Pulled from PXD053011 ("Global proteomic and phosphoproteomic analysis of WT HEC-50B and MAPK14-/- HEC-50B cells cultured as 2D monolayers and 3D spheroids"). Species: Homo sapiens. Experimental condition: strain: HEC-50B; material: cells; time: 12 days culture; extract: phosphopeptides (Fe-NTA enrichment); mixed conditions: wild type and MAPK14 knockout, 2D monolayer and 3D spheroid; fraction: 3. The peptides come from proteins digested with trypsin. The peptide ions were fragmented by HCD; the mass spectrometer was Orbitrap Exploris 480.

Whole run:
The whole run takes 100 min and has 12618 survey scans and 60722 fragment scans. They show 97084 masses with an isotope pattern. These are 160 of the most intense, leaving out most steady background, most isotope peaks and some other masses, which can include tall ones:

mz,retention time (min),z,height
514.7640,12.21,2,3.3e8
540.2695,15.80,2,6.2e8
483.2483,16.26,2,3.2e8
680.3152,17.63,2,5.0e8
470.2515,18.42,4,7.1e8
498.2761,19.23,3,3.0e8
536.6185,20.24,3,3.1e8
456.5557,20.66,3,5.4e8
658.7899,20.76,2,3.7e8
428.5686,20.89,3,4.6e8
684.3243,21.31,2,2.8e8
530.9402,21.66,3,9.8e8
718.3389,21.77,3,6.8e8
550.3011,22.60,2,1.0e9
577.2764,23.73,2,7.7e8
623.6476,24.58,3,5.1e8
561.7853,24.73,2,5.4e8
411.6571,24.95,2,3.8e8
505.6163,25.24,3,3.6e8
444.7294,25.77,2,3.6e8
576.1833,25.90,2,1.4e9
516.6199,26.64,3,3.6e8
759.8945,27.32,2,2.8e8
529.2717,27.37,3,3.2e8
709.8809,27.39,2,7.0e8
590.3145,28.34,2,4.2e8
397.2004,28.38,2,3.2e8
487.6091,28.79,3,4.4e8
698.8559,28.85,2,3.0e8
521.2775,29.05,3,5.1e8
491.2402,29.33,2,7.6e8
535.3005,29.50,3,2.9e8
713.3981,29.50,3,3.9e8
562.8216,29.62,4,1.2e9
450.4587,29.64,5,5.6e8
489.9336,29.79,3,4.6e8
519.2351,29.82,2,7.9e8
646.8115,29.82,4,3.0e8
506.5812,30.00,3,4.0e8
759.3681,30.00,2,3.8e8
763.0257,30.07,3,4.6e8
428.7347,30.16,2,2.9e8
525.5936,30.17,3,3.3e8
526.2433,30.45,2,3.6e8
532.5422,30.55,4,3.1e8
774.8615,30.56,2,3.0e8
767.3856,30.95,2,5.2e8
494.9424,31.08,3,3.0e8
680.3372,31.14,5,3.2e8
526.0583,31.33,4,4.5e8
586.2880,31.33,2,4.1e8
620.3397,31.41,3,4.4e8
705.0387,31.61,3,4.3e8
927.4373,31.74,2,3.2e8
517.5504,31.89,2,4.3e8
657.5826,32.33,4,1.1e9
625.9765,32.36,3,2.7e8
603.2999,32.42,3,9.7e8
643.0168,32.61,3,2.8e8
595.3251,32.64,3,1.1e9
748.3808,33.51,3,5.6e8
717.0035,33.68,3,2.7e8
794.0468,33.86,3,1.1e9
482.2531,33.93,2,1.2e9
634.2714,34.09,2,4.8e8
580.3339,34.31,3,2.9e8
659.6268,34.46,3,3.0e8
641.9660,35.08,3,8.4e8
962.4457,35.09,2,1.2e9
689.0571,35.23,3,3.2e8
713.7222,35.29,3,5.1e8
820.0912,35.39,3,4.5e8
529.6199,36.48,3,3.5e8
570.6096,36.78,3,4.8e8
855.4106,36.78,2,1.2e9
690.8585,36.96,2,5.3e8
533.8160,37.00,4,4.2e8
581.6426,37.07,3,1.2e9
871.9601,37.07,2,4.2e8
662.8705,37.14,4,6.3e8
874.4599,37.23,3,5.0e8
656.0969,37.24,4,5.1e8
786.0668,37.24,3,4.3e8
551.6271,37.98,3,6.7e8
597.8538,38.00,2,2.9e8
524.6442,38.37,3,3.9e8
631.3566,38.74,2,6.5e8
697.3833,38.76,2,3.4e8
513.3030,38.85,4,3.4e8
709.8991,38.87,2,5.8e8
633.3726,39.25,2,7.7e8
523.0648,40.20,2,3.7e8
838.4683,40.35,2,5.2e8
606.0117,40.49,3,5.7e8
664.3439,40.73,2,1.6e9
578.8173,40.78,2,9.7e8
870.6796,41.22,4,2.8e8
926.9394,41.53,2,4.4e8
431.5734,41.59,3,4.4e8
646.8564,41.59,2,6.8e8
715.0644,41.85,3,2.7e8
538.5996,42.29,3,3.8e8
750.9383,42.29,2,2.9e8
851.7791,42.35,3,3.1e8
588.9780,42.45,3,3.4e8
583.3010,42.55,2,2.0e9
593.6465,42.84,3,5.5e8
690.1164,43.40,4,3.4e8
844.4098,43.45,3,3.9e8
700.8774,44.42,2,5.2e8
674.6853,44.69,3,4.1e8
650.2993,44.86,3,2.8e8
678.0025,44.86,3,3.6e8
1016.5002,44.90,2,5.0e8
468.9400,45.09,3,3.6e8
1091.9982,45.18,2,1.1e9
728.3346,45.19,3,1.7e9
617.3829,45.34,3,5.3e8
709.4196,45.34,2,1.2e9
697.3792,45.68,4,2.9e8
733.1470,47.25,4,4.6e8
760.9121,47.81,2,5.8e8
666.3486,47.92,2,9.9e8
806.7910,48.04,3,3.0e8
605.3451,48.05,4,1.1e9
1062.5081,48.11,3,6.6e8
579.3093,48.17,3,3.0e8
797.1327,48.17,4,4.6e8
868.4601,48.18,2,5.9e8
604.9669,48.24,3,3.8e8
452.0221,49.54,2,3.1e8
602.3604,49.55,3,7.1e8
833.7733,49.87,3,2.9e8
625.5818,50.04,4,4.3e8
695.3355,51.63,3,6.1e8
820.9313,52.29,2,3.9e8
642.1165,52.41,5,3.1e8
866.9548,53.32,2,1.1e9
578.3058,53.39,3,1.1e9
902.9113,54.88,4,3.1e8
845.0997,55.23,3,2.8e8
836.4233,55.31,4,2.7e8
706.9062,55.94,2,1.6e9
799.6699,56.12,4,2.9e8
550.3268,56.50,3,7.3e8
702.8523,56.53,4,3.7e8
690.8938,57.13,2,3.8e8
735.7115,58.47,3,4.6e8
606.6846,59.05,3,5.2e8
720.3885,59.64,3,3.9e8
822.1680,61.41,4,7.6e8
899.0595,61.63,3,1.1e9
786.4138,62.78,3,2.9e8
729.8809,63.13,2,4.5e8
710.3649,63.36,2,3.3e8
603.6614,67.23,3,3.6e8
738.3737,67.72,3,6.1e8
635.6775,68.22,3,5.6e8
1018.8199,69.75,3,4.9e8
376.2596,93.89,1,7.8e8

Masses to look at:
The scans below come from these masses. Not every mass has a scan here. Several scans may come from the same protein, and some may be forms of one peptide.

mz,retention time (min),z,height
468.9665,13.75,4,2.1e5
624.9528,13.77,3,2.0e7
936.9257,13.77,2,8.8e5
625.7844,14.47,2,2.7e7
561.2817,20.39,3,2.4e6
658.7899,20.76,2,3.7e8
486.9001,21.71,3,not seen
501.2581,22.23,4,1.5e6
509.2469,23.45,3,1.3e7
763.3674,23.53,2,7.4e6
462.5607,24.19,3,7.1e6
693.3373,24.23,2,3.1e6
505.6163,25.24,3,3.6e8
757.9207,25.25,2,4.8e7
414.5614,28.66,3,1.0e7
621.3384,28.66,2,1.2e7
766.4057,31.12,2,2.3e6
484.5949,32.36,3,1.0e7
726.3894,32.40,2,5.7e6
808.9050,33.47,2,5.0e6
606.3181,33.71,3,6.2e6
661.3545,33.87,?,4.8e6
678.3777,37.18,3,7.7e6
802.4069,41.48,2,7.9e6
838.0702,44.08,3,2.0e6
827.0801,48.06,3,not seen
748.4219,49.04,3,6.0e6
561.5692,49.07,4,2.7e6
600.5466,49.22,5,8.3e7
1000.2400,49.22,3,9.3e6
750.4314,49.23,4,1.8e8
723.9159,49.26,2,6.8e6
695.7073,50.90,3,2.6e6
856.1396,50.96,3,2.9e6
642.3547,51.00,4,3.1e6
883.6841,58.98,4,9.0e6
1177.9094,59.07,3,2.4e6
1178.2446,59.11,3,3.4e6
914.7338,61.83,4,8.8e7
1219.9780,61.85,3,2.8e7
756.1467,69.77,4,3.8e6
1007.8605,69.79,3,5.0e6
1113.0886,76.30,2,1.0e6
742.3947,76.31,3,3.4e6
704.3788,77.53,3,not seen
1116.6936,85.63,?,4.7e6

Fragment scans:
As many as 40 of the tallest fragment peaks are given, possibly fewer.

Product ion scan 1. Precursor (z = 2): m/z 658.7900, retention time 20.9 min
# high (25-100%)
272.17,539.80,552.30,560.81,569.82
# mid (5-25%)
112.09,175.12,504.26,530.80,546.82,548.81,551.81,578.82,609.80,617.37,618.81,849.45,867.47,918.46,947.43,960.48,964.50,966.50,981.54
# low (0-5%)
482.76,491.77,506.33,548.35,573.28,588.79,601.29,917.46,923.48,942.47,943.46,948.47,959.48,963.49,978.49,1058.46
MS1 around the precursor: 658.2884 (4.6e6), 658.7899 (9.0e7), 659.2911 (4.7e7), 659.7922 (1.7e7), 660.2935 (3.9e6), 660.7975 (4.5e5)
Best candidate: [+304.2071]-SRS[+79.9663]YS[+79.9663]PR (prob. 60%); [+304.2071]-S[+79.9663]RSYS[+79.9663]PR (prob. 10%)
Too few site-determining ions to place the modification firmly.
Source protein: Serine/arginine repetitive matrix protein 1 (SRRM1, Q8IYB3) (or a close relative), if the peptide is right
Fragment assignments (top candidate):
175.12,y1
272.17,y2
548.35,b2
504.26,y4-98
617.37,b3-98
947.43,b5-98
609.80,precursor-98^2
112.09,Imm-R-17

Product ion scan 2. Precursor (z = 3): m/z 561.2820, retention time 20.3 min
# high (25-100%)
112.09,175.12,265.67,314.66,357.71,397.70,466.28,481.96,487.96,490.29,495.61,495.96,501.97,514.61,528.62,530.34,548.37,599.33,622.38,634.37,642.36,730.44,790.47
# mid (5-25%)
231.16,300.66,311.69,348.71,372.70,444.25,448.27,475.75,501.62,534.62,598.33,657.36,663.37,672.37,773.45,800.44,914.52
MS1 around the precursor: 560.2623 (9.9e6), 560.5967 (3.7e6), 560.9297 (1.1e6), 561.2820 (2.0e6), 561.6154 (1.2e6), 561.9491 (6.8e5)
Best candidate: [+304.2071]-RS[+79.9663]PS[+79.9663]PAPPPRR (prob. 99%)
Source protein: Serine/arginine repetitive matrix protein 1 (SRRM1, Q8IYB3)
Fragment assignments:
175.12,y1
622.38,y5
311.69,y5^2
790.47,y7
231.16,b1^2
314.66,b2^2
773.45,y7-17
530.34,b2-98
265.67,b2-98^2
397.70,b4-98^2
528.62,precursor-98^3
448.27,PPPR internal
112.09,Imm-R-17

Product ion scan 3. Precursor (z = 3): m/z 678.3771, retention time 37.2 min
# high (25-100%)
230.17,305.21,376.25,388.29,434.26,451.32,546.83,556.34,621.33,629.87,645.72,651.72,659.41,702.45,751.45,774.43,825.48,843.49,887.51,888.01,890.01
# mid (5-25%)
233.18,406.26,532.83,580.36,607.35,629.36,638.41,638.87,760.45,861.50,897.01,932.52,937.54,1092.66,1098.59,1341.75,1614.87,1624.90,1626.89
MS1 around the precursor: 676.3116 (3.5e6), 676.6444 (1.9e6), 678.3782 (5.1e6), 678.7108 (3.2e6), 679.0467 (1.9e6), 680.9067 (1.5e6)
Best candidate: [+304.2071]-EPK[+304.2071]EPS[+79.9663]PEK[+304.2071] (prob. 99%)
Source protein: Serine/arginine repetitive matrix protein 1 (SRRM1, Q8IYB3)
Fragment assignments:
451.32,y1
580.36,y2
434.26,b1
1092.66,b4
546.83,b4^2
659.41,y3-18
843.49,y5-98
751.45,y8-98^2
629.87,b6-98^2
406.26,a1
645.72,precursor-98^3
305.21,whole tag

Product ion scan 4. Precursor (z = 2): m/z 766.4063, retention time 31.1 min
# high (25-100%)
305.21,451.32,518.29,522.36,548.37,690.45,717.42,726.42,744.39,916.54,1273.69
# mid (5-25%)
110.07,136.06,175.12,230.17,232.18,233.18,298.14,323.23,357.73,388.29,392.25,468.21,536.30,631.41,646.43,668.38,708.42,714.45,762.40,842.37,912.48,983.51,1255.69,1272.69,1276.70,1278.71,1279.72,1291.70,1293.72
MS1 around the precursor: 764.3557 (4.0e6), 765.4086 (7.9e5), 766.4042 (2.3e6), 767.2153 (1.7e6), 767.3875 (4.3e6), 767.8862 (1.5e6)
Best candidate: [+304.2071]-SGS[+79.9663]PEPAAK[+304.2071] (prob. 99%)
Source protein: Serine/arginine repetitive matrix protein 1 (SRRM1, Q8IYB3)
Fragment assignments:
451.32,y1
522.36,y2
690.45,y4
916.54,y6
392.25,b1
842.37,b5
518.29,b3-98
744.39,b5-98
912.48,b7-98
983.51,b8-98
717.42,precursor-98^2
298.14,EPA internal
305.21,whole tag

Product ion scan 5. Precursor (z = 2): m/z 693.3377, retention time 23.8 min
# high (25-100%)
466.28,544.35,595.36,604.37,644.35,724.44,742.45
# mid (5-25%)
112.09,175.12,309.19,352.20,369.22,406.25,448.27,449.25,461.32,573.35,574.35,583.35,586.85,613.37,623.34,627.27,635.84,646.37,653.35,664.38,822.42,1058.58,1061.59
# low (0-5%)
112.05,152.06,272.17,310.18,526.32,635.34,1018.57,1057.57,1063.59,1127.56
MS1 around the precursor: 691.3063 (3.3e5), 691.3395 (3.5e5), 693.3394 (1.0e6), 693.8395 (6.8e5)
Best candidate: [+304.2071]-RT[+79.9663]PT[+79.9663]PPPR (prob. 99%)
Source protein: Serine/arginine repetitive matrix protein 1 (SRRM1, Q8IYB3)
Fragment assignments:
175.12,y1
272.17,y2
369.22,y3
466.28,y4
461.32,b1
352.20,y3-17
448.27,y4-18
449.25,y4-17
646.37,y6-98
544.35,b2-98
822.42,b4-98
644.35,precursor-98^2
112.09,Imm-R-17

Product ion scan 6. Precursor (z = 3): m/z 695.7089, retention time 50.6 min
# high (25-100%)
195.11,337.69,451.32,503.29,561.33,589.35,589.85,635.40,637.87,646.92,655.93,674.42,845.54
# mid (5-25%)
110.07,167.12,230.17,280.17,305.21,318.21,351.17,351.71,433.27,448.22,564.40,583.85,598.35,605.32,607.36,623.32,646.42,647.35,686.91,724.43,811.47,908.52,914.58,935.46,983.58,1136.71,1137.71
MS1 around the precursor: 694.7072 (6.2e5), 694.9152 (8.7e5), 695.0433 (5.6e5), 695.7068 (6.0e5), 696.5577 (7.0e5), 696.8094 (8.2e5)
Best candidate: [+304.2071]-QQLPQT[+79.9663]PPSC[+57.0215]LK[+304.2071] (prob. 99%)
Source protein: pre-rRNA 2'-O-ribose RNA methyltransferase FTSJ3 (FTSJ3, Q8IY81)
Fragment assignments:
451.32,y1
564.40,y2
724.43,y3
811.47,y4
908.52,y5
503.29,y6^2
433.27,b1
561.33,b2
674.42,b3
646.42,a3
305.21,whole tag

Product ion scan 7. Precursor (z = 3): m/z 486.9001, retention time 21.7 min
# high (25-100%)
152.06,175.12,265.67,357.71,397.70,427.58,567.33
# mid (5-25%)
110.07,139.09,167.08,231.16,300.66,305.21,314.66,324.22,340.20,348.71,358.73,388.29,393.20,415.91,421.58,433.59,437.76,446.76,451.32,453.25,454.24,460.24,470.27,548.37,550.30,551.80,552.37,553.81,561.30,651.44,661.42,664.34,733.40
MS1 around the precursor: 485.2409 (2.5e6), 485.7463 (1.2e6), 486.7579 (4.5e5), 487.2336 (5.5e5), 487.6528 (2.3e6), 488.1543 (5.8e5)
Best candidate: [+304.2071]-RS[+79.9663]PS[+79.9663]PPPTR (prob. 99%)
Source protein: Serine/arginine repetitive matrix protein 1 (SRRM1, Q8IYB3)
Fragment assignments:
175.12,y1
470.27,y4
567.33,y5
231.16,b1^2
314.66,b2^2
453.25,y4-17
550.30,y5-17
733.40,y7-98
265.67,b2-98^2
397.70,b4-98^2
454.24,precursor-98^3
305.21,whole tag

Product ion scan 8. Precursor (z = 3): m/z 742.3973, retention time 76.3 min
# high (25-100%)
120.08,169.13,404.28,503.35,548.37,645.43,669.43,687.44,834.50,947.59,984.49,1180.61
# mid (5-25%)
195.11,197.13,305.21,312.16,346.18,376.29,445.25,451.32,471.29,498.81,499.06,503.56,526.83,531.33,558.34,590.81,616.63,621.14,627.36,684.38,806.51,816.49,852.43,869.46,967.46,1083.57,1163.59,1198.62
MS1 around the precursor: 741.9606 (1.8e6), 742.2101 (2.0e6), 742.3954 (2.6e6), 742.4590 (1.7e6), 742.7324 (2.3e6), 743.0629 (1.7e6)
Best candidate: [+304.2071]-VVPSFLPVDQGGS[+79.9663]LVGRN (prob. 99%)
Source protein: Desmoglein-2 (DSG2, Q14126)
Fragment assignments:
346.18,y3
445.25,y4
558.34,y5
404.28,b1
503.35,b2
687.44,b4
834.50,b5
947.59,b6
627.36,y6-98
684.38,y7-98
869.46,y9-98
984.49,y10-98
1180.61,y12-98
590.81,y12-98^2
669.43,b4-18
816.49,b5-18
376.29,a1
806.51,a5
169.13,VP-28 internal
197.13,VP internal
312.16,PVD internal
120.08,Imm-F
305.21,whole tag

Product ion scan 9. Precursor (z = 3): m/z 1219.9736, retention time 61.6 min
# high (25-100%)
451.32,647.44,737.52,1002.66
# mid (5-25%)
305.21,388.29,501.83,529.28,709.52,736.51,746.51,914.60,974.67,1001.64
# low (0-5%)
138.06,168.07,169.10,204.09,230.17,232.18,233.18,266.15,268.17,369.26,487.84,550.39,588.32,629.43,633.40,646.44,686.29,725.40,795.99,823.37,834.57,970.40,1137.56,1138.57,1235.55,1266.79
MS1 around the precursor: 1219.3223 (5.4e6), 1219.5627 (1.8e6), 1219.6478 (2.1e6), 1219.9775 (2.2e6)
Best candidate: [+304.2071]-K[+304.2071]PPAPPS[+79.9663]PVQSQS[+79.9663]PSTNWSPAVPVK[+304.2071] isolated at M+2 (prob. 45%); [+304.2071]-K[+304.2071]PPAPPS[+79.9663]PVQSQSPS[+79.9663]TNWSPAVPVK[+304.2071] isolated at M+2 (prob. 15%); [+304.2071]-K[+304.2071]PPAPPS[+79.9663]PVQS[+79.9663]QSPSTNWSPAVPVK[+304.2071] isolated at M+2 (prob. 10%); [+304.2071]-K[+304.2071]PPAPPS[+79.9663]PVQSQSPST[+79.9663]NWSPAVPVK[+304.2071] isolated at M+2 (prob. 10%)
Too few site-determining ions to place the modification firmly.
Source protein: Serine/arginine repetitive matrix protein 1 (SRRM1, Q8IYB3), if the peptide is right
Fragment assignments (top candidate):
451.32,y1
550.39,y2
647.44,y3
746.51,y4
914.60,y6
1001.64,y7
737.52,b1
369.26,b1^2
834.57,b2
1002.66,b4
501.83,b4^2
629.43,y3-18
1138.57,y18-17^2
633.40,b7-98^2
709.52,a1
974.67,a4
169.10,PA internal
266.15,PPA internal
268.17,PAV internal
686.29,PPS[+79.9663]PVQ internal
305.21,whole tag

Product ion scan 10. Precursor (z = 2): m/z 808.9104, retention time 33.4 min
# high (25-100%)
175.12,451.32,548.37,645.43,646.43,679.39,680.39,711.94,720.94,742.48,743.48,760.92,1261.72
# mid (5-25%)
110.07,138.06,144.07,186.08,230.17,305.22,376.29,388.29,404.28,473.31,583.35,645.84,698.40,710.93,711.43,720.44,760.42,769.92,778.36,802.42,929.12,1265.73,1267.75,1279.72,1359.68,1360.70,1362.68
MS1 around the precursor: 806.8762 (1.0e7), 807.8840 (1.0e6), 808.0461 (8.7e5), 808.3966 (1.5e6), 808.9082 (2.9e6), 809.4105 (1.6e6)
Best candidate: [+304.2071]-VS[+79.9663]HS[+79.9663]PPPK[+304.2071] (prob. 99%)
Source protein: Serine/arginine repetitive matrix protein 1 (SRRM1, Q8IYB3)
Fragment assignments:
451.32,y1
548.37,y2
645.43,y3
742.48,y4
404.28,b1
473.31,b2-98
376.29,a1
110.07,Imm-H
305.22,whole tag

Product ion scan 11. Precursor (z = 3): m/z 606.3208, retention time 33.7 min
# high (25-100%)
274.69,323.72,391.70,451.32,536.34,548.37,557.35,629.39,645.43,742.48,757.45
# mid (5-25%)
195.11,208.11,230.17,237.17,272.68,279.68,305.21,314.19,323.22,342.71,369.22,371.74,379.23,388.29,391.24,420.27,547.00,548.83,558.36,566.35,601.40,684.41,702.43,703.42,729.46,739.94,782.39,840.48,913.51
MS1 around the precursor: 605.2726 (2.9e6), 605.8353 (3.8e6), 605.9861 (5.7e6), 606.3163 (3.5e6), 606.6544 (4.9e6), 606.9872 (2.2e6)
Best candidate: [+304.2071]-RT[+79.9663]AS[+79.9663]PPPPPK[+304.2071] isolated at M+1 (prob. 99%)
Source protein: Serine/arginine repetitive matrix protein 1 (SRRM1, Q8IYB3)
Fragment assignments:
451.32,y1
548.37,y2
274.69,y2^2
645.43,y3
323.22,y3^2
742.48,y4
371.74,y4^2
420.27,y5^2
272.68,b2-98^2
782.39,b4-98
391.70,b4-98^2
305.21,whole tag
323.72,y3^2 M+1

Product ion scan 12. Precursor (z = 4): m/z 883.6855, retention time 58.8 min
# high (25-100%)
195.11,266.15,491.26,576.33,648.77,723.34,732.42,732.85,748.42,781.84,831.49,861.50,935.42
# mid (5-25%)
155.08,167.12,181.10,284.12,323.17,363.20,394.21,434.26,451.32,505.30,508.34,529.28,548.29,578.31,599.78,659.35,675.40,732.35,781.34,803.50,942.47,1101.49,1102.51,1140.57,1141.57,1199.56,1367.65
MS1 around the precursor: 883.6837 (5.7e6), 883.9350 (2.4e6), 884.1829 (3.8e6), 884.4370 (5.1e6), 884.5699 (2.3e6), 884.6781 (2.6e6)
Best candidate: [+304.2071]-EAAVGVPPPAQPAPGEPTPPAPPS[+79.9663]PDWTSSSR (prob. 90%)
Source protein: Proline-rich protein 15 (PRR15, Q8IV56)
Fragment assignments:
723.34,y6
935.42,y8
648.77,y11^2
781.34,y14^2
434.26,b1
505.30,b2
576.33,b3
675.40,b4
732.42,b5
831.49,b6
1101.49,y10-98
599.78,y11-98^2
732.35,y14-98^2
803.50,a6
155.08,PG internal
167.12,PP-28 internal
195.11,PP internal
266.15,PPA internal
284.12,PGE internal
323.17,PAPG internal
363.20,PPPA internal
394.21,PPAQ internal
491.26,PPPAQ internal
732.85,y14-98^2 M+1
781.84,y14^2 M+1

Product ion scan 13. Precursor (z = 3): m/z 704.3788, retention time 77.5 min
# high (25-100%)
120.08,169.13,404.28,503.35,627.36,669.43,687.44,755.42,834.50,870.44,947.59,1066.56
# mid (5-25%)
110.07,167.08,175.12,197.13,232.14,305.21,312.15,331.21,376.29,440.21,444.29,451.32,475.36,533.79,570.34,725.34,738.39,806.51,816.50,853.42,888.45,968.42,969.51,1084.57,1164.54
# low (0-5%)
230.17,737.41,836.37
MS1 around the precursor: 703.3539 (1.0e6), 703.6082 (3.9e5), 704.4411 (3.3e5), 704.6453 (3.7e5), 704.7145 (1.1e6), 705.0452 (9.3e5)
Against scan 8, the neutral mass is about 114.06 Da lighter. Recurring here: scan 8's b1, b2, b4, b5 and b6.
Best candidate: [+304.2071]-VVPSFLPVDQGGS[+79.9663]LVGR (prob. 99%)
Source protein: Desmoglein-2 (DSG2, Q14126)
Fragment assignments:
175.12,y1
232.14,y2
331.21,y3
444.29,y4
725.34,y7
968.42,y9
1164.54,y11
404.28,b1
503.35,b2
687.44,b4
834.50,b5
947.59,b6
570.34,y6-98
627.36,y7-98
755.42,y8-98
836.37,y8-17
870.44,y9-98
969.51,y10-98
1066.56,y11-98
533.79,y11-98^2
669.43,b4-18
816.50,b5-18
376.29,a1
475.36,a2
806.51,a5
169.13,VP-28 internal
197.13,VP internal
312.15,PVD internal
440.21,PVDQ internal
120.08,Imm-F
305.21,whole tag

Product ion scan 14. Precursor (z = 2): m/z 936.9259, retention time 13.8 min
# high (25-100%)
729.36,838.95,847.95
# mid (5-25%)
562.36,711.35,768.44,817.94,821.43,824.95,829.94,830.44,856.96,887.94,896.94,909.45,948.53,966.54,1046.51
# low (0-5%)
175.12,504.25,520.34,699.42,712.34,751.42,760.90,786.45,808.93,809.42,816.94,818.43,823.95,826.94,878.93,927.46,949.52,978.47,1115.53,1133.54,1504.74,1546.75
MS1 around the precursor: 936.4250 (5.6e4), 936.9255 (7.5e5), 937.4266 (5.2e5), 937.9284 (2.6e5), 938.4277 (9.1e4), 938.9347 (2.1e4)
Best candidate: [+304.2071]-TRHS[+79.9663]PT[+79.9663]PQQSNR (prob. 99%)
Source protein: Serine/arginine repetitive matrix protein 1 (SRRM1, Q8IYB3)
Fragment assignments:
175.12,y1
504.25,y4
729.36,y6
562.36,b2
699.42,b3
711.35,y6-18
712.34,y6-17
909.45,y8-98
768.44,b4-98
1046.51,b6-98
887.94,precursor-98^2

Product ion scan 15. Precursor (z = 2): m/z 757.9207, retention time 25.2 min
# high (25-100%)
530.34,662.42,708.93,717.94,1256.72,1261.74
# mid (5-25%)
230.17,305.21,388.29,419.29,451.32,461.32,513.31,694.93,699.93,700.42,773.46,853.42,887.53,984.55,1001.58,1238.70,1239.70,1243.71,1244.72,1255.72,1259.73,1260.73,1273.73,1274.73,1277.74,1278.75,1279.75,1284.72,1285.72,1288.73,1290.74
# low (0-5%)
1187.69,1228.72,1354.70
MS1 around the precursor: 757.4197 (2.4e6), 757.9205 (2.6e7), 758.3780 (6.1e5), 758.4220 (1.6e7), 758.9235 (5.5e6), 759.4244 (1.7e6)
Best candidate: [+304.2071]-RS[+79.9663]PQPNK[+304.2071] (prob. 95%)
Source protein: Serine/arginine repetitive matrix protein 1 (SRRM1, Q8IYB3)
Fragment assignments:
451.32,y1
662.42,y3
887.53,y5
461.32,b1
853.42,b4
773.46,y4-17
530.34,b2-98
708.93,precursor-98^2
305.21,whole tag

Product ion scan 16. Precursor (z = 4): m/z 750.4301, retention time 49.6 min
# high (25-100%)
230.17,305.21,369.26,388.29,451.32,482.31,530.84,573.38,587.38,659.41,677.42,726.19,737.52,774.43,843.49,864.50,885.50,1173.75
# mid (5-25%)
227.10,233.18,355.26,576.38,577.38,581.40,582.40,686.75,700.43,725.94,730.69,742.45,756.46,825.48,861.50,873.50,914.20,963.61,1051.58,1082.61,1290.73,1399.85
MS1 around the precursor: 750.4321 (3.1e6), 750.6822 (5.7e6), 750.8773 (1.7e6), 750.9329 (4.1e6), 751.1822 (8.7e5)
Best candidate: [+304.2071]-K[+304.2071]PEPIPEPK[+304.2071]EPS[+79.9663]PEK[+304.2071] (prob. 99%)
Source protein: Serine/arginine repetitive matrix protein 1 (SRRM1, Q8IYB3)
Fragment assignments:
451.32,y1
677.42,y3
737.52,b1
369.26,b1^2
963.61,b3
482.31,b3^2
530.84,b4^2
1173.75,b5
587.38,b5^2
1399.85,b7
700.43,b7^2
686.75,b10^3
659.41,y3-18
843.49,y5-98
864.50,y10-98^2
1082.61,y14-98^2
725.94,precursor-98^4
227.10,PE internal
885.50,PEPK[+304.2071]E internal
305.21,whole tag
726.19,precursor-98^4 M+1

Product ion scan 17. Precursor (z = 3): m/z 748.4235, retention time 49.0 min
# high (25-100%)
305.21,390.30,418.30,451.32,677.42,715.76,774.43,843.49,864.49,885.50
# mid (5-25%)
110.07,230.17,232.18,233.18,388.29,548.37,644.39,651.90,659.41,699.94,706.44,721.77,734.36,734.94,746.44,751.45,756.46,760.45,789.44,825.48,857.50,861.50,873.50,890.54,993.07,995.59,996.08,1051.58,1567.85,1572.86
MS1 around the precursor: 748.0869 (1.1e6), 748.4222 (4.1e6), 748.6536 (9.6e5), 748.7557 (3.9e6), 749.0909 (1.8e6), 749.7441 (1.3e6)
Compared with scan 3, the neutral mass is about 210.14 Da heavier. Shared peaks include scan 3's y1. Shifted by that mass, divided by the ion's charge: scan 3's b1 to 644.39 (b3 here), b4^2 to 651.90 (b6^2 here).
Best candidate: [+304.2071]-IPEPK[+304.2071]EPS[+79.9663]PEK[+304.2071] (prob. 99%)
Source protein: Serine/arginine repetitive matrix protein 1 (SRRM1, Q8IYB3)
Fragment assignments:
451.32,y1
677.42,y3
418.30,b1
644.39,b3
651.90,b6^2
659.41,y3-18
746.44,y4-98
843.49,y5-98
751.45,y8-98^2
864.49,y10-98^2
734.94,b8-98^2
390.30,a1
715.76,precursor-98^3
756.46,PEPK[+304.2071] internal
885.50,PEPK[+304.2071]E internal
305.21,whole tag

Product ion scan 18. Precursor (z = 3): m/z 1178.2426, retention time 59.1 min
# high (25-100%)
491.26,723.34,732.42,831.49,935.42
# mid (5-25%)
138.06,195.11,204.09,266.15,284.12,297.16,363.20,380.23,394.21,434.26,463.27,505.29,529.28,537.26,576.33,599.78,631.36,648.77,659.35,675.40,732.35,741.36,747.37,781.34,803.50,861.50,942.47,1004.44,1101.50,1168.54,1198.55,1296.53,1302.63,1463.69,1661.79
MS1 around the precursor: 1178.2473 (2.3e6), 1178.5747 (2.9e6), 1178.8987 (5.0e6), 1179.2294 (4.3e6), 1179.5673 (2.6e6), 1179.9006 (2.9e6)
Best candidate: [+304.2071]-EAAVGVPPPAQPAPGEPTPPAPPS[+79.9663]PDWTSSSR isolated at M+1 (prob. 85%)
Source protein: Proline-rich protein 15 (PRR15, Q8IV56)
Fragment assignments:
537.26,y5
723.34,y6
935.42,y8
1296.53,y11
648.77,y11^2
781.34,y14^2
434.26,b1
505.29,b2
576.33,b3
675.40,b4
732.42,b5
831.49,b6
1004.44,y9-98
1101.50,y10-98
1198.55,y11-98
599.78,y11-98^2
1463.69,y14-98
732.35,y14-98^2
1661.79,y16-98
803.50,a6
195.11,PP internal
266.15,PPA internal
284.12,PGE internal
297.16,PAQ internal
363.20,PPPA internal
394.21,PPAQ internal
491.26,PPPAQ internal

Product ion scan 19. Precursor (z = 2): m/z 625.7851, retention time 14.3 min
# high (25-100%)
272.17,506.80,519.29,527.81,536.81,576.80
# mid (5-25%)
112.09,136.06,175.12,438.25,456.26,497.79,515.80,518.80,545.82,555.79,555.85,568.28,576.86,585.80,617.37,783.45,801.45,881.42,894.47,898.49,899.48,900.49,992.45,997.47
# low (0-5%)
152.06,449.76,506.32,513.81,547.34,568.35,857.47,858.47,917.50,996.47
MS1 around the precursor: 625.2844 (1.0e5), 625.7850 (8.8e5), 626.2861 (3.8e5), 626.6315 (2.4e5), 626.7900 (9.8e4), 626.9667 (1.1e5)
Best candidate: [+304.2071]-SRS[+79.9663]PS[+79.9663]PR (prob. 65%); [+304.2071]-S[+79.9663]RSPS[+79.9663]PR (prob. 30%)
Too few site-determining ions to place the modification firmly.
Source protein: Serine/arginine repetitive matrix protein 1 (SRRM1, Q8IYB3) (or a close relative)
Fragment assignments (top candidate):
175.12,y1
272.17,y2
438.25,y4-98
617.37,b3-98
881.42,b5-98
576.80,precursor-98^2
112.09,Imm-R-17

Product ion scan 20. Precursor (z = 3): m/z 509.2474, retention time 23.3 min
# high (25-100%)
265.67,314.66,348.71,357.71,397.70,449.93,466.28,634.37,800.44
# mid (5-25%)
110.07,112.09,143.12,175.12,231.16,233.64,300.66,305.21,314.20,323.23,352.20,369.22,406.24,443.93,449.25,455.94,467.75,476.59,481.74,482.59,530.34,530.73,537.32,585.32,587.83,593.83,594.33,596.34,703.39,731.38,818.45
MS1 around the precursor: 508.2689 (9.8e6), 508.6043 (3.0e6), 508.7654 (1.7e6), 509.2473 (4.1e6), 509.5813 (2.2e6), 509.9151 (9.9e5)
Compared with scan 2, the neutral mass is about 156.10 Da lighter. Recurring here: that scan's b1^2, b2^2 and y1. Moved by the same mass, divided by the ion's charge: scan 2's y5 to 466.28 (y4 here), y5^2 to 233.64 (y4^2 here), y7 to 634.37 (y6 here).
Best candidate: [+304.2071]-RS[+79.9663]PS[+79.9663]PAPPPR (prob. 99%)
Source protein: Serine/arginine repetitive matrix protein 1 (SRRM1, Q8IYB3)
Fragment assignments:
175.12,y1
369.22,y3
466.28,y4
233.64,y4^2
537.32,y5
634.37,y6
231.16,b1^2
314.66,b2^2
530.73,b6^2
352.20,y3-17
449.25,y4-17
703.39,y7-98
800.44,y8-98
530.34,b2-98
265.67,b2-98^2
314.20,b3-98^2
397.70,b4-98^2
481.74,b6-98^2
476.59,precursor-98^3
112.09,Imm-R-17
305.21,whole tag

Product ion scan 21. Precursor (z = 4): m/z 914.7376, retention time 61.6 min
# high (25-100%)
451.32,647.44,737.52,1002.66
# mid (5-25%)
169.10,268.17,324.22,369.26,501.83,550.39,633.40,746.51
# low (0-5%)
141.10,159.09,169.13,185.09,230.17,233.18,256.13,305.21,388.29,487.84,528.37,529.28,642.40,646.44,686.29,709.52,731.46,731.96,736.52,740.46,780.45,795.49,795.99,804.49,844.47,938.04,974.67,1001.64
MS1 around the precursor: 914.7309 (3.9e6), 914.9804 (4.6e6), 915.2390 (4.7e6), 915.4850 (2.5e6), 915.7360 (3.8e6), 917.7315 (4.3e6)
Best candidate: [+304.2071]-K[+304.2071]PPAPPS[+79.9663]PVQSQS[+79.9663]PSTNWSPAVPVK[+304.2071] (prob. 50%); [+304.2071]-K[+304.2071]PPAPPS[+79.9663]PVQSQSPSTNWS[+79.9663]PAVPVK[+304.2071] (prob. 10%); [+304.2071]-K[+304.2071]PPAPPS[+79.9663]PVQSQSPS[+79.9663]TNWSPAVPVK[+304.2071] (prob. 10%); [+304.2071]-K[+304.2071]PPAPPS[+79.9663]PVQSQSPST[+79.9663]NWSPAVPVK[+304.2071] (prob. 5%)
Too few site-determining ions to place the modification firmly.
Source protein: Serine/arginine repetitive matrix protein 1 (SRRM1, Q8IYB3), if the peptide is right
Fragment assignments (top candidate):
451.32,y1
550.39,y2
647.44,y3
324.22,y3^2
746.51,y4
737.52,b1
369.26,b1^2
1002.66,b4
501.83,b4^2
780.45,b9^2
844.47,b10^2
633.40,b7-98^2
731.46,b9-98^2
795.49,b10-98^2
709.52,a1
974.67,a4
141.10,PA-28 internal
169.10,PA internal
185.09,PS internal
256.13,SPA internal
268.17,PAV internal
686.29,PPS[+79.9663]PVQ internal
159.09,Imm-W
305.21,whole tag
731.96,b9-98^2 M+1
795.99,b10-98^2 M+1

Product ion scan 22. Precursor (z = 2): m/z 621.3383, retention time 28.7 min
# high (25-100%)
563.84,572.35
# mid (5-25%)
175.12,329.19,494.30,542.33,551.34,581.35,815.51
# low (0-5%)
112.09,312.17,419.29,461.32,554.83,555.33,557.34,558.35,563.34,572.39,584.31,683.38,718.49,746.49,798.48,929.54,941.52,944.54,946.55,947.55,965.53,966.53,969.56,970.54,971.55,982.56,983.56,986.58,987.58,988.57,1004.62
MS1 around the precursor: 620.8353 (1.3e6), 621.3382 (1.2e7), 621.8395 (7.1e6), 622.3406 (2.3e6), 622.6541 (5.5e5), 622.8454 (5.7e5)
Best candidate: [+304.2071]-RVSVS[+79.9663]PGR (prob. 99%)
Source protein: Serine/arginine repetitive matrix protein 1 (SRRM1, Q8IYB3)
Fragment assignments:
175.12,y1
329.19,y3
461.32,b1
746.49,b4
312.17,y3-17
584.31,y6-98
683.38,y7-98
815.51,b5-98
969.56,b7-98
718.49,a4
572.35,precursor-98^2
112.09,Imm-R-17

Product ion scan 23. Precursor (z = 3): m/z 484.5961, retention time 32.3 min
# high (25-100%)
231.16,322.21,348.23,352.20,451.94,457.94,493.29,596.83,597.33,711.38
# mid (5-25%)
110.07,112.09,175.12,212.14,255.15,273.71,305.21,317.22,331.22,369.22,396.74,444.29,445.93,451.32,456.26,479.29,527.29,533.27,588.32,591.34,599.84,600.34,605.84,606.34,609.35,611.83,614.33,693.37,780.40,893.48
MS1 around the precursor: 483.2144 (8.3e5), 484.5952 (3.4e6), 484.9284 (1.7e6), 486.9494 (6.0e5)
Best candidate: [+304.2071]-RLS[+79.9663]PSASPPR (prob. 99%)
Source protein: Serine/arginine repetitive matrix protein 1 (SRRM1, Q8IYB3)
Fragment assignments:
175.12,y1
369.22,y3
456.26,y4
527.29,y5
614.33,y6
711.38,y7
231.16,b1^2
255.15,y2-17
352.20,y3-17
693.37,y7-18
780.40,y8-98
893.48,y9-98
322.21,b3-98^2
493.29,b7-98^2
533.27,b7-18^2
451.94,precursor-98^3
112.09,Imm-R-17
305.21,whole tag

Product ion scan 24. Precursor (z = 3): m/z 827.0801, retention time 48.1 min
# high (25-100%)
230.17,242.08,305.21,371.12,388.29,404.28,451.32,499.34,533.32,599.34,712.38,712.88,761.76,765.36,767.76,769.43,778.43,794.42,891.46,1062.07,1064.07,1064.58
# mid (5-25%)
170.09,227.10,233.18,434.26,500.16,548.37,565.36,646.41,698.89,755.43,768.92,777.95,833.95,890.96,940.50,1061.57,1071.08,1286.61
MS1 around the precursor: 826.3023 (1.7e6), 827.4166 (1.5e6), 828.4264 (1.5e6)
Best candidate: [+304.2071]-VELS[+79.9663]ES[+79.9663]EEDK[+304.2071]GGK[+304.2071] (prob. 90%)
Source protein: Serine/arginine repetitive matrix protein 1 (SRRM1, Q8IYB3)
Fragment assignments:
451.32,y1
565.36,y3
499.34,y4^2
404.28,b1
533.32,b2
646.41,b3
794.42,precursor-98^3
305.21,whole tag

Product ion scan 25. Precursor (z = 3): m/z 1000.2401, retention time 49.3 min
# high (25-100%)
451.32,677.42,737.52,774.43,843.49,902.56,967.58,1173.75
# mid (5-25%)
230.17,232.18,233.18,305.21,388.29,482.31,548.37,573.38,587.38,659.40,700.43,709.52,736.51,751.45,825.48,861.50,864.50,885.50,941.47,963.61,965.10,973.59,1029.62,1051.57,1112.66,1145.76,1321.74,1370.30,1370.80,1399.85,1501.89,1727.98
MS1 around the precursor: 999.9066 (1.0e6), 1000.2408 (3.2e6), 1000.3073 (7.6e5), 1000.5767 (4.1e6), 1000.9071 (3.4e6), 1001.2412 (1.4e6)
The same neutral mass as scan 16, at another charge and at about the same time. Recurring here: scan 16's b3, b3^2, b5, b5^2, b7, b7^2, y1 and y3.
Best candidate: [+304.2071]-K[+304.2071]PEPIPEPK[+304.2071]EPS[+79.9663]PEK[+304.2071] (prob. 99%)
Source protein: Serine/arginine repetitive matrix protein 1 (SRRM1, Q8IYB3)
Fragment assignments:
451.32,y1
677.42,y3
941.47,y5
737.52,b1
963.61,b3
482.31,b3^2
1173.75,b5
587.38,b5^2
1399.85,b7
700.43,b7^2
965.10,b9^2
1029.62,b10^2
659.40,y3-18
843.49,y5-98
1501.89,y8-98
751.45,y8-98^2
1727.98,y10-98
864.50,y10-98^2
1112.66,b12-98^2
709.52,a1
1145.76,a5
967.58,precursor-98^3
885.50,PEPK[+304.2071]E internal
305.21,whole tag

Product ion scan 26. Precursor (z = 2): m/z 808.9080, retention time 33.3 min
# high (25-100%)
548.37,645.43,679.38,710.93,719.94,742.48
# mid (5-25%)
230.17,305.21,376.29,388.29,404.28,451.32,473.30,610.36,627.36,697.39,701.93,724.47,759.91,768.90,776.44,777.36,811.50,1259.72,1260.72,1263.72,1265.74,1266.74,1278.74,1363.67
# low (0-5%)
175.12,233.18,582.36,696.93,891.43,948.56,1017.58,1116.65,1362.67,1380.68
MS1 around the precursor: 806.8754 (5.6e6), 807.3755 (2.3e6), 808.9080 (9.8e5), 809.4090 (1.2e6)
The same precursor as scan 10 and at about the same time. Recurring here: that scan's b1, y1, y2, y3 and y4.
Best candidate: [+304.2071]-VS[+79.9663]HS[+79.9663]PPPK[+304.2071] (prob. 99%)
Source protein: Serine/arginine repetitive matrix protein 1 (SRRM1, Q8IYB3)
Fragment assignments:
451.32,y1
548.37,y2
645.43,y3
742.48,y4
404.28,b1
724.47,y4-18
811.50,y5-98
948.56,y6-98
473.30,b2-98
610.36,b3-98
777.36,b4-98
376.29,a1
759.91,precursor-98^2
305.21,whole tag

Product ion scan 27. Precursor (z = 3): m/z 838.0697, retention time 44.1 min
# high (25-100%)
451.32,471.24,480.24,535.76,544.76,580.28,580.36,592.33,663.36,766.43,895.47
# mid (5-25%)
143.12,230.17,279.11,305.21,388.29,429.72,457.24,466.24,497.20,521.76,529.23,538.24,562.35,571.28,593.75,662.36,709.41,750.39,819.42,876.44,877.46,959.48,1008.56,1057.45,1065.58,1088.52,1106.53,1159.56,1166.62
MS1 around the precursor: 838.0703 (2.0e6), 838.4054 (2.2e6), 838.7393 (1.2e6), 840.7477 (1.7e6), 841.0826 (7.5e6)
Best candidate: [+304.2071]-GTEASS[+79.9663]GTEAATGLEGEEK[+304.2071] (prob. 95%)
Source protein: pre-rRNA 2'-O-ribose RNA methyltransferase FTSJ3 (FTSJ3, Q8IY81)
Fragment assignments:
451.32,y1
580.36,y2
709.41,y3
766.43,y4
895.47,y5
1008.56,y6
1065.58,y7
1166.62,y8
592.33,b3
663.36,b4
750.39,b5
562.35,y2-18
877.46,y5-18
819.42,b6-98
876.44,b7-98
1057.45,b8-18
1106.53,b9-98
305.21,whole tag

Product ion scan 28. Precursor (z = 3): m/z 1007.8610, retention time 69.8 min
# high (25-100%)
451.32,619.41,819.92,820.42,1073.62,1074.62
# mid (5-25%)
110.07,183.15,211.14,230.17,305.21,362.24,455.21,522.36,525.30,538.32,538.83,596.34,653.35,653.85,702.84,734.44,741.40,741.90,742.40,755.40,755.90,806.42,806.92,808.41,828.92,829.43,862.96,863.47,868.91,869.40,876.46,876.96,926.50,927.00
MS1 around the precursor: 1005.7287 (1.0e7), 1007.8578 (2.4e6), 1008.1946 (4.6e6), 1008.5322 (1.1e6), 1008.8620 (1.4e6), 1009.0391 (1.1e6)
Best candidate: [+304.2071]-GPK[+304.2071]S[+79.9663]DDDGFEIVPIEDPAK[+304.2071] (prob. 99%)
Source protein: pre-rRNA 2'-O-ribose RNA methyltransferase FTSJ3 (FTSJ3, Q8IY81)
Fragment assignments:
451.32,y1
522.36,y2
619.41,y3
734.44,y4
863.47,y5
1073.62,y7
362.24,b1
868.91,b10^2
538.32,b5-98^2
653.35,b7-98^2
755.40,b9-98^2
819.92,b10-98^2
876.46,b11-98^2
183.15,PI-28 internal
211.14,PI internal
455.21,PIED internal
305.21,whole tag
653.85,b7-98^2 M+1
876.96,b11-98^2 M+1
1074.62,y7 M+1

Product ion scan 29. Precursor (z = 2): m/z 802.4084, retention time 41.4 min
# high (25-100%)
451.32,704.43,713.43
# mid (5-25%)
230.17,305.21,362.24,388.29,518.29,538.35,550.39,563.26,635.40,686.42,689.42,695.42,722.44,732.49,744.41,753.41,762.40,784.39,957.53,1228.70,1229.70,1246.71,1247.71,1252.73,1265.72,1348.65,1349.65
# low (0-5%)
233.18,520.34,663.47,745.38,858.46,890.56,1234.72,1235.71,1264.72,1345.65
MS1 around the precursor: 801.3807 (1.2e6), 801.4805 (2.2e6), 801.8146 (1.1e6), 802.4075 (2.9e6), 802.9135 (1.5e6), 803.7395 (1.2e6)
Best candidate: [+304.2071]-GSS[+79.9663]SAS[+79.9663]IVK[+304.2071] (prob. 50%); [+304.2071]-GS[+79.9663]SSAS[+79.9663]IVK[+304.2071] (prob. 20%); [+304.2071]-GSS[+79.9663]S[+79.9663]ASIVK[+304.2071] (prob. 10%); [+304.2071]-GSSS[+79.9663]AS[+79.9663]IVK[+304.2071] (prob. 5%)
Too few site-determining ions to place the modification firmly.
Source protein: Desmoglein-2 (DSG2, Q14126)
Fragment assignments (top candidate):
451.32,y1
550.39,y2
663.47,y3
362.24,b1
732.49,y4-98
890.56,y6-98
518.29,b3-98
753.41,precursor-98^2
305.21,whole tag

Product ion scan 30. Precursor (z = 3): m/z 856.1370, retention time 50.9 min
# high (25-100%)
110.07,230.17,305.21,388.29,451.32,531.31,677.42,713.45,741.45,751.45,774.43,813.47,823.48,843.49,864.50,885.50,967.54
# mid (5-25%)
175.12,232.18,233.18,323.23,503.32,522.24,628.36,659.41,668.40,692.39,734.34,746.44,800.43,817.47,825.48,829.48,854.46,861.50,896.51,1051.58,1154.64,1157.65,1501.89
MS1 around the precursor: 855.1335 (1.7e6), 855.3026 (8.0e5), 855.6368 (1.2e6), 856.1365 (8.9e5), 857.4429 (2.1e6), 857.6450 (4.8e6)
Compared with scan 17, the neutral mass is about 323.14 Da heavier. Shared peaks include that scan's y1 and y3. Moved by the same mass, divided by the ion's charge: that scan's b1 to 741.45 (b4 here), b3 to 967.54 (b6 here), b6^2 to 813.47 (b9^2 here).
Best candidate: [+304.2071]-PEPIPEPK[+304.2071]EPS[+79.9663]PEK[+304.2071] (prob. 99%)
Source protein: Serine/arginine repetitive matrix protein 1 (SRRM1, Q8IYB3)
Fragment assignments:
451.32,y1
677.42,y3
800.43,y8^2
531.31,b2
628.36,b3
741.45,b4
967.54,b6
813.47,b9^2
659.41,y3-18
746.44,y4-98
843.49,y5-98
1501.89,y8-98
751.45,y8-98^2
864.50,y10-98^2
896.51,b11-98^2
503.32,a2
713.45,a4
823.48,precursor-98^3
885.50,PEPK[+304.2071]E internal
305.21,whole tag

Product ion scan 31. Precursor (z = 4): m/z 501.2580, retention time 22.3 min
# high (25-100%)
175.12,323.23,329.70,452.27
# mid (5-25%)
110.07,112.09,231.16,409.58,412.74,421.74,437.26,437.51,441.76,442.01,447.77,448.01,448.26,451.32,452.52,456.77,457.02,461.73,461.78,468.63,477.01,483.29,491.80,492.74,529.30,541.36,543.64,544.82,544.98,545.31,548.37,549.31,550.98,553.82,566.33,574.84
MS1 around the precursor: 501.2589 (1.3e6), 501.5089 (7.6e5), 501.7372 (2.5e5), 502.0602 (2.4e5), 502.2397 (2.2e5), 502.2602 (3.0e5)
Best candidate: [+304.2071]-RQS[+79.9663]PS[+79.9663]PSTRPIRR (prob. 80%); [+304.2071]-RQS[+79.9663]PSPS[+79.9663]TRPIRR (prob. 5%)
Too few site-determining ions to place the modification firmly.
Source protein: Serine/arginine repetitive matrix protein 1 (SRRM1, Q8IYB3)
Fragment assignments (top candidate):
175.12,y1
541.36,y4
491.80,y8^2
231.16,b1^2
483.29,y8-17^2
574.84,y10-98^2
329.70,b3-98^2
461.73,b5-98^2
112.09,Imm-R-17

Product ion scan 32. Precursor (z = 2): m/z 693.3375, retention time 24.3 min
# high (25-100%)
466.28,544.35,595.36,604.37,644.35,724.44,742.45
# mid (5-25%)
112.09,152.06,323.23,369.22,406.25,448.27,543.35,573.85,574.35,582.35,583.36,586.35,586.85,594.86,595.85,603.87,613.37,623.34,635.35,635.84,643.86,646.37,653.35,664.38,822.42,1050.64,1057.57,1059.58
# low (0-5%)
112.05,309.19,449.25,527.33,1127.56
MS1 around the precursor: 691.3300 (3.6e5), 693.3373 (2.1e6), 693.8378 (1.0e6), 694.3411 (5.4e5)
Best candidate: [+304.2071]-RT[+79.9663]PT[+79.9663]PPPR (prob. 90%)
Source protein: Serine/arginine repetitive matrix protein 1 (SRRM1, Q8IYB3)
Fragment assignments:
369.22,y3
466.28,y4
448.27,y4-18
449.25,y4-17
646.37,y6-98
544.35,b2-98
822.42,b4-98
644.35,precursor-98^2
112.09,Imm-R-17

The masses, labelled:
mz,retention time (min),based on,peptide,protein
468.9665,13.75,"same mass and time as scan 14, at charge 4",[+304.2071]-TRHS[+79.9663]PT[+79.9663]PQQSNR,SRRM1
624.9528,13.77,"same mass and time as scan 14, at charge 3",[+304.2071]-TRHS[+79.9663]PT[+79.9663]PQQSNR,SRRM1
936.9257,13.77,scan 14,[+304.2071]-TRHS[+79.9663]PT[+79.9663]PQQSNR,SRRM1
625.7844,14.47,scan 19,[+304.2071]-SRS[+79.9663]PS[+79.9663]PR (site uncertain),SRRM1 (or a close relative)
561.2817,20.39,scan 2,[+304.2071]-RS[+79.9663]PS[+79.9663]PAPPPRR,SRRM1
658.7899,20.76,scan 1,[+304.2071]-SRS[+79.9663]YS[+79.9663]PR (uncertain),"SRRM1 (or a close relative), if the peptide is right"
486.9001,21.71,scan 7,[+304.2071]-RS[+79.9663]PS[+79.9663]PPPTR,SRRM1
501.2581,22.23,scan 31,[+304.2071]-RQS[+79.9663]PS[+79.9663]PSTRPIRR (site uncertain),SRRM1
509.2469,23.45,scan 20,[+304.2071]-RS[+79.9663]PS[+79.9663]PAPPPR,SRRM1
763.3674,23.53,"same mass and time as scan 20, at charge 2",[+304.2071]-RS[+79.9663]PS[+79.9663]PAPPPR,SRRM1
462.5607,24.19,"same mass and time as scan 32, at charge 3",[+304.2071]-RT[+79.9663]PT[+79.9663]PPPR,SRRM1
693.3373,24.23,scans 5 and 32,[+304.2071]-RT[+79.9663]PT[+79.9663]PPPR,SRRM1
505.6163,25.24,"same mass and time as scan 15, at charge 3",[+304.2071]-RS[+79.9663]PQPNK[+304.2071],SRRM1
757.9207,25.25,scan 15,[+304.2071]-RS[+79.9663]PQPNK[+304.2071],SRRM1
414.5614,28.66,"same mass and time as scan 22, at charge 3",[+304.2071]-RVSVS[+79.9663]PGR,SRRM1
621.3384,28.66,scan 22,[+304.2071]-RVSVS[+79.9663]PGR,SRRM1
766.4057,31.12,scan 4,[+304.2071]-SGS[+79.9663]PEPAAK[+304.2071],SRRM1
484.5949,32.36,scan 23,[+304.2071]-RLS[+79.9663]PSASPPR,SRRM1
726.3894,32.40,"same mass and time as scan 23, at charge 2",[+304.2071]-RLS[+79.9663]PSASPPR,SRRM1
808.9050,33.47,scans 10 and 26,[+304.2071]-VS[+79.9663]HS[+79.9663]PPPK[+304.2071],SRRM1
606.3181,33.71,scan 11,[+304.2071]-RT[+79.9663]AS[+79.9663]PPPPPK[+304.2071] isolated at M+1,SRRM1
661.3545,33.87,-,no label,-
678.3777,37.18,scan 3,[+304.2071]-EPK[+304.2071]EPS[+79.9663]PEK[+304.2071],SRRM1
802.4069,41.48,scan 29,[+304.2071]-GSS[+79.9663]SAS[+79.9663]IVK[+304.2071] (site uncertain),DSG2
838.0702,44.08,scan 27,[+304.2071]-GTEASS[+79.9663]GTEAATGLEGEEK[+304.2071],FTSJ3
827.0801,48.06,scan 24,[+304.2071]-VELS[+79.9663]ES[+79.9663]EEDK[+304.2071]GGK[+304.2071],SRRM1
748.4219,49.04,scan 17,[+304.2071]-IPEPK[+304.2071]EPS[+79.9663]PEK[+304.2071],SRRM1
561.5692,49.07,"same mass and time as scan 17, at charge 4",[+304.2071]-IPEPK[+304.2071]EPS[+79.9663]PEK[+304.2071],SRRM1
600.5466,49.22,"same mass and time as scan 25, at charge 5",[+304.2071]-K[+304.2071]PEPIPEPK[+304.2071]EPS[+79.9663]PEK[+304.2071],SRRM1
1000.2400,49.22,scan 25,[+304.2071]-K[+304.2071]PEPIPEPK[+304.2071]EPS[+79.9663]PEK[+304.2071],SRRM1
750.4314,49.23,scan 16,[+304.2071]-K[+304.2071]PEPIPEPK[+304.2071]EPS[+79.9663]PEK[+304.2071],SRRM1
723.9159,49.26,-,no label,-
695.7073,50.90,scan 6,[+304.2071]-QQLPQT[+79.9663]PPSC[+57.0215]LK[+304.2071],FTSJ3
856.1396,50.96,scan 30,[+304.2071]-PEPIPEPK[+304.2071]EPS[+79.9663]PEK[+304.2071],SRRM1
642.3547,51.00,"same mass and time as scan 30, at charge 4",[+304.2071]-PEPIPEPK[+304.2071]EPS[+79.9663]PEK[+304.2071],SRRM1
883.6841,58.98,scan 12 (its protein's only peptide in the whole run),[+304.2071]-EAAVGVPPPAQPAPGEPTPPAPPS[+79.9663]PDWTSSSR,PRR15 (rests on one peptide)
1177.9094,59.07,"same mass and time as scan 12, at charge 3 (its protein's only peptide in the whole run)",[+304.2071]-EAAVGVPPPAQPAPGEPTPPAPPS[+79.9663]PDWTSSSR,PRR15 (rests on one peptide)
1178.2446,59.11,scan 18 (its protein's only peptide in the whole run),[+304.2071]-EAAVGVPPPAQPAPGEPTPPAPPS[+79.9663]PDWTSSSR isolated at M+1,PRR15 (rests on one peptide)
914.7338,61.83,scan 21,[+304.2071]-K[+304.2071]PPAPPS[+79.9663]PVQSQS[+79.9663]PSTNWSPAVPVK[+304.2071] (uncertain),"SRRM1, if the peptide is right"
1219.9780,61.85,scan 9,[+304.2071]-K[+304.2071]PPAPPS[+79.9663]PVQSQS[+79.9663]PSTNWSPAVPVK[+304.2071] isolated at M+2 (only a guess),"SRRM1, if the peptide is right"
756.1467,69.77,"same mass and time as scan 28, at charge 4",[+304.2071]-GPK[+304.2071]S[+79.9663]DDDGFEIVPIEDPAK[+304.2071],FTSJ3
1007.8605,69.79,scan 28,[+304.2071]-GPK[+304.2071]S[+79.9663]DDDGFEIVPIEDPAK[+304.2071],FTSJ3
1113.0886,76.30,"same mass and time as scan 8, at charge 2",[+304.2071]-VVPSFLPVDQGGS[+79.9663]LVGRN,DSG2
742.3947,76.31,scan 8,[+304.2071]-VVPSFLPVDQGGS[+79.9663]LVGRN,DSG2
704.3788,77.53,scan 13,[+304.2071]-VVPSFLPVDQGGS[+79.9663]LVGR,DSG2
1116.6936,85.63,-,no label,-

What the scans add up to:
- Scans 2, 3, 4, 5, 7, 10, 11, 14, 15, 16, 17, 19, 20, 22, 23, 24, 25, 26, 30, 31 and 32: 18 peptides of Serine/arginine repetitive matrix protein 1 (SRRM1, Q8IYB3). These scans cover residues 177-183, 249-263, 387-396, 411-422, 427-434, 460-472, 548-556, 559-569, 571-578, 613-622, 635-642, 674-680, 711-723 and 754-762 of its 904 residues. 1 of the peptides could also come from a close relative. Scans 1, 9 and 21 may belong here too.
- Scans 6, 27 and 28: 3 peptides of pre-rRNA 2'-O-ribose RNA methyltransferase FTSJ3 (FTSJ3, Q8IY81). These scans cover residues 568-579, 594-612 and 641-659 of its 847 residues.
- Scans 8, 13 and 29: 3 peptides of Desmoglein-2 (DSG2, Q14126). These scans cover residues 668-685 and 698-706 of its 1118 residues.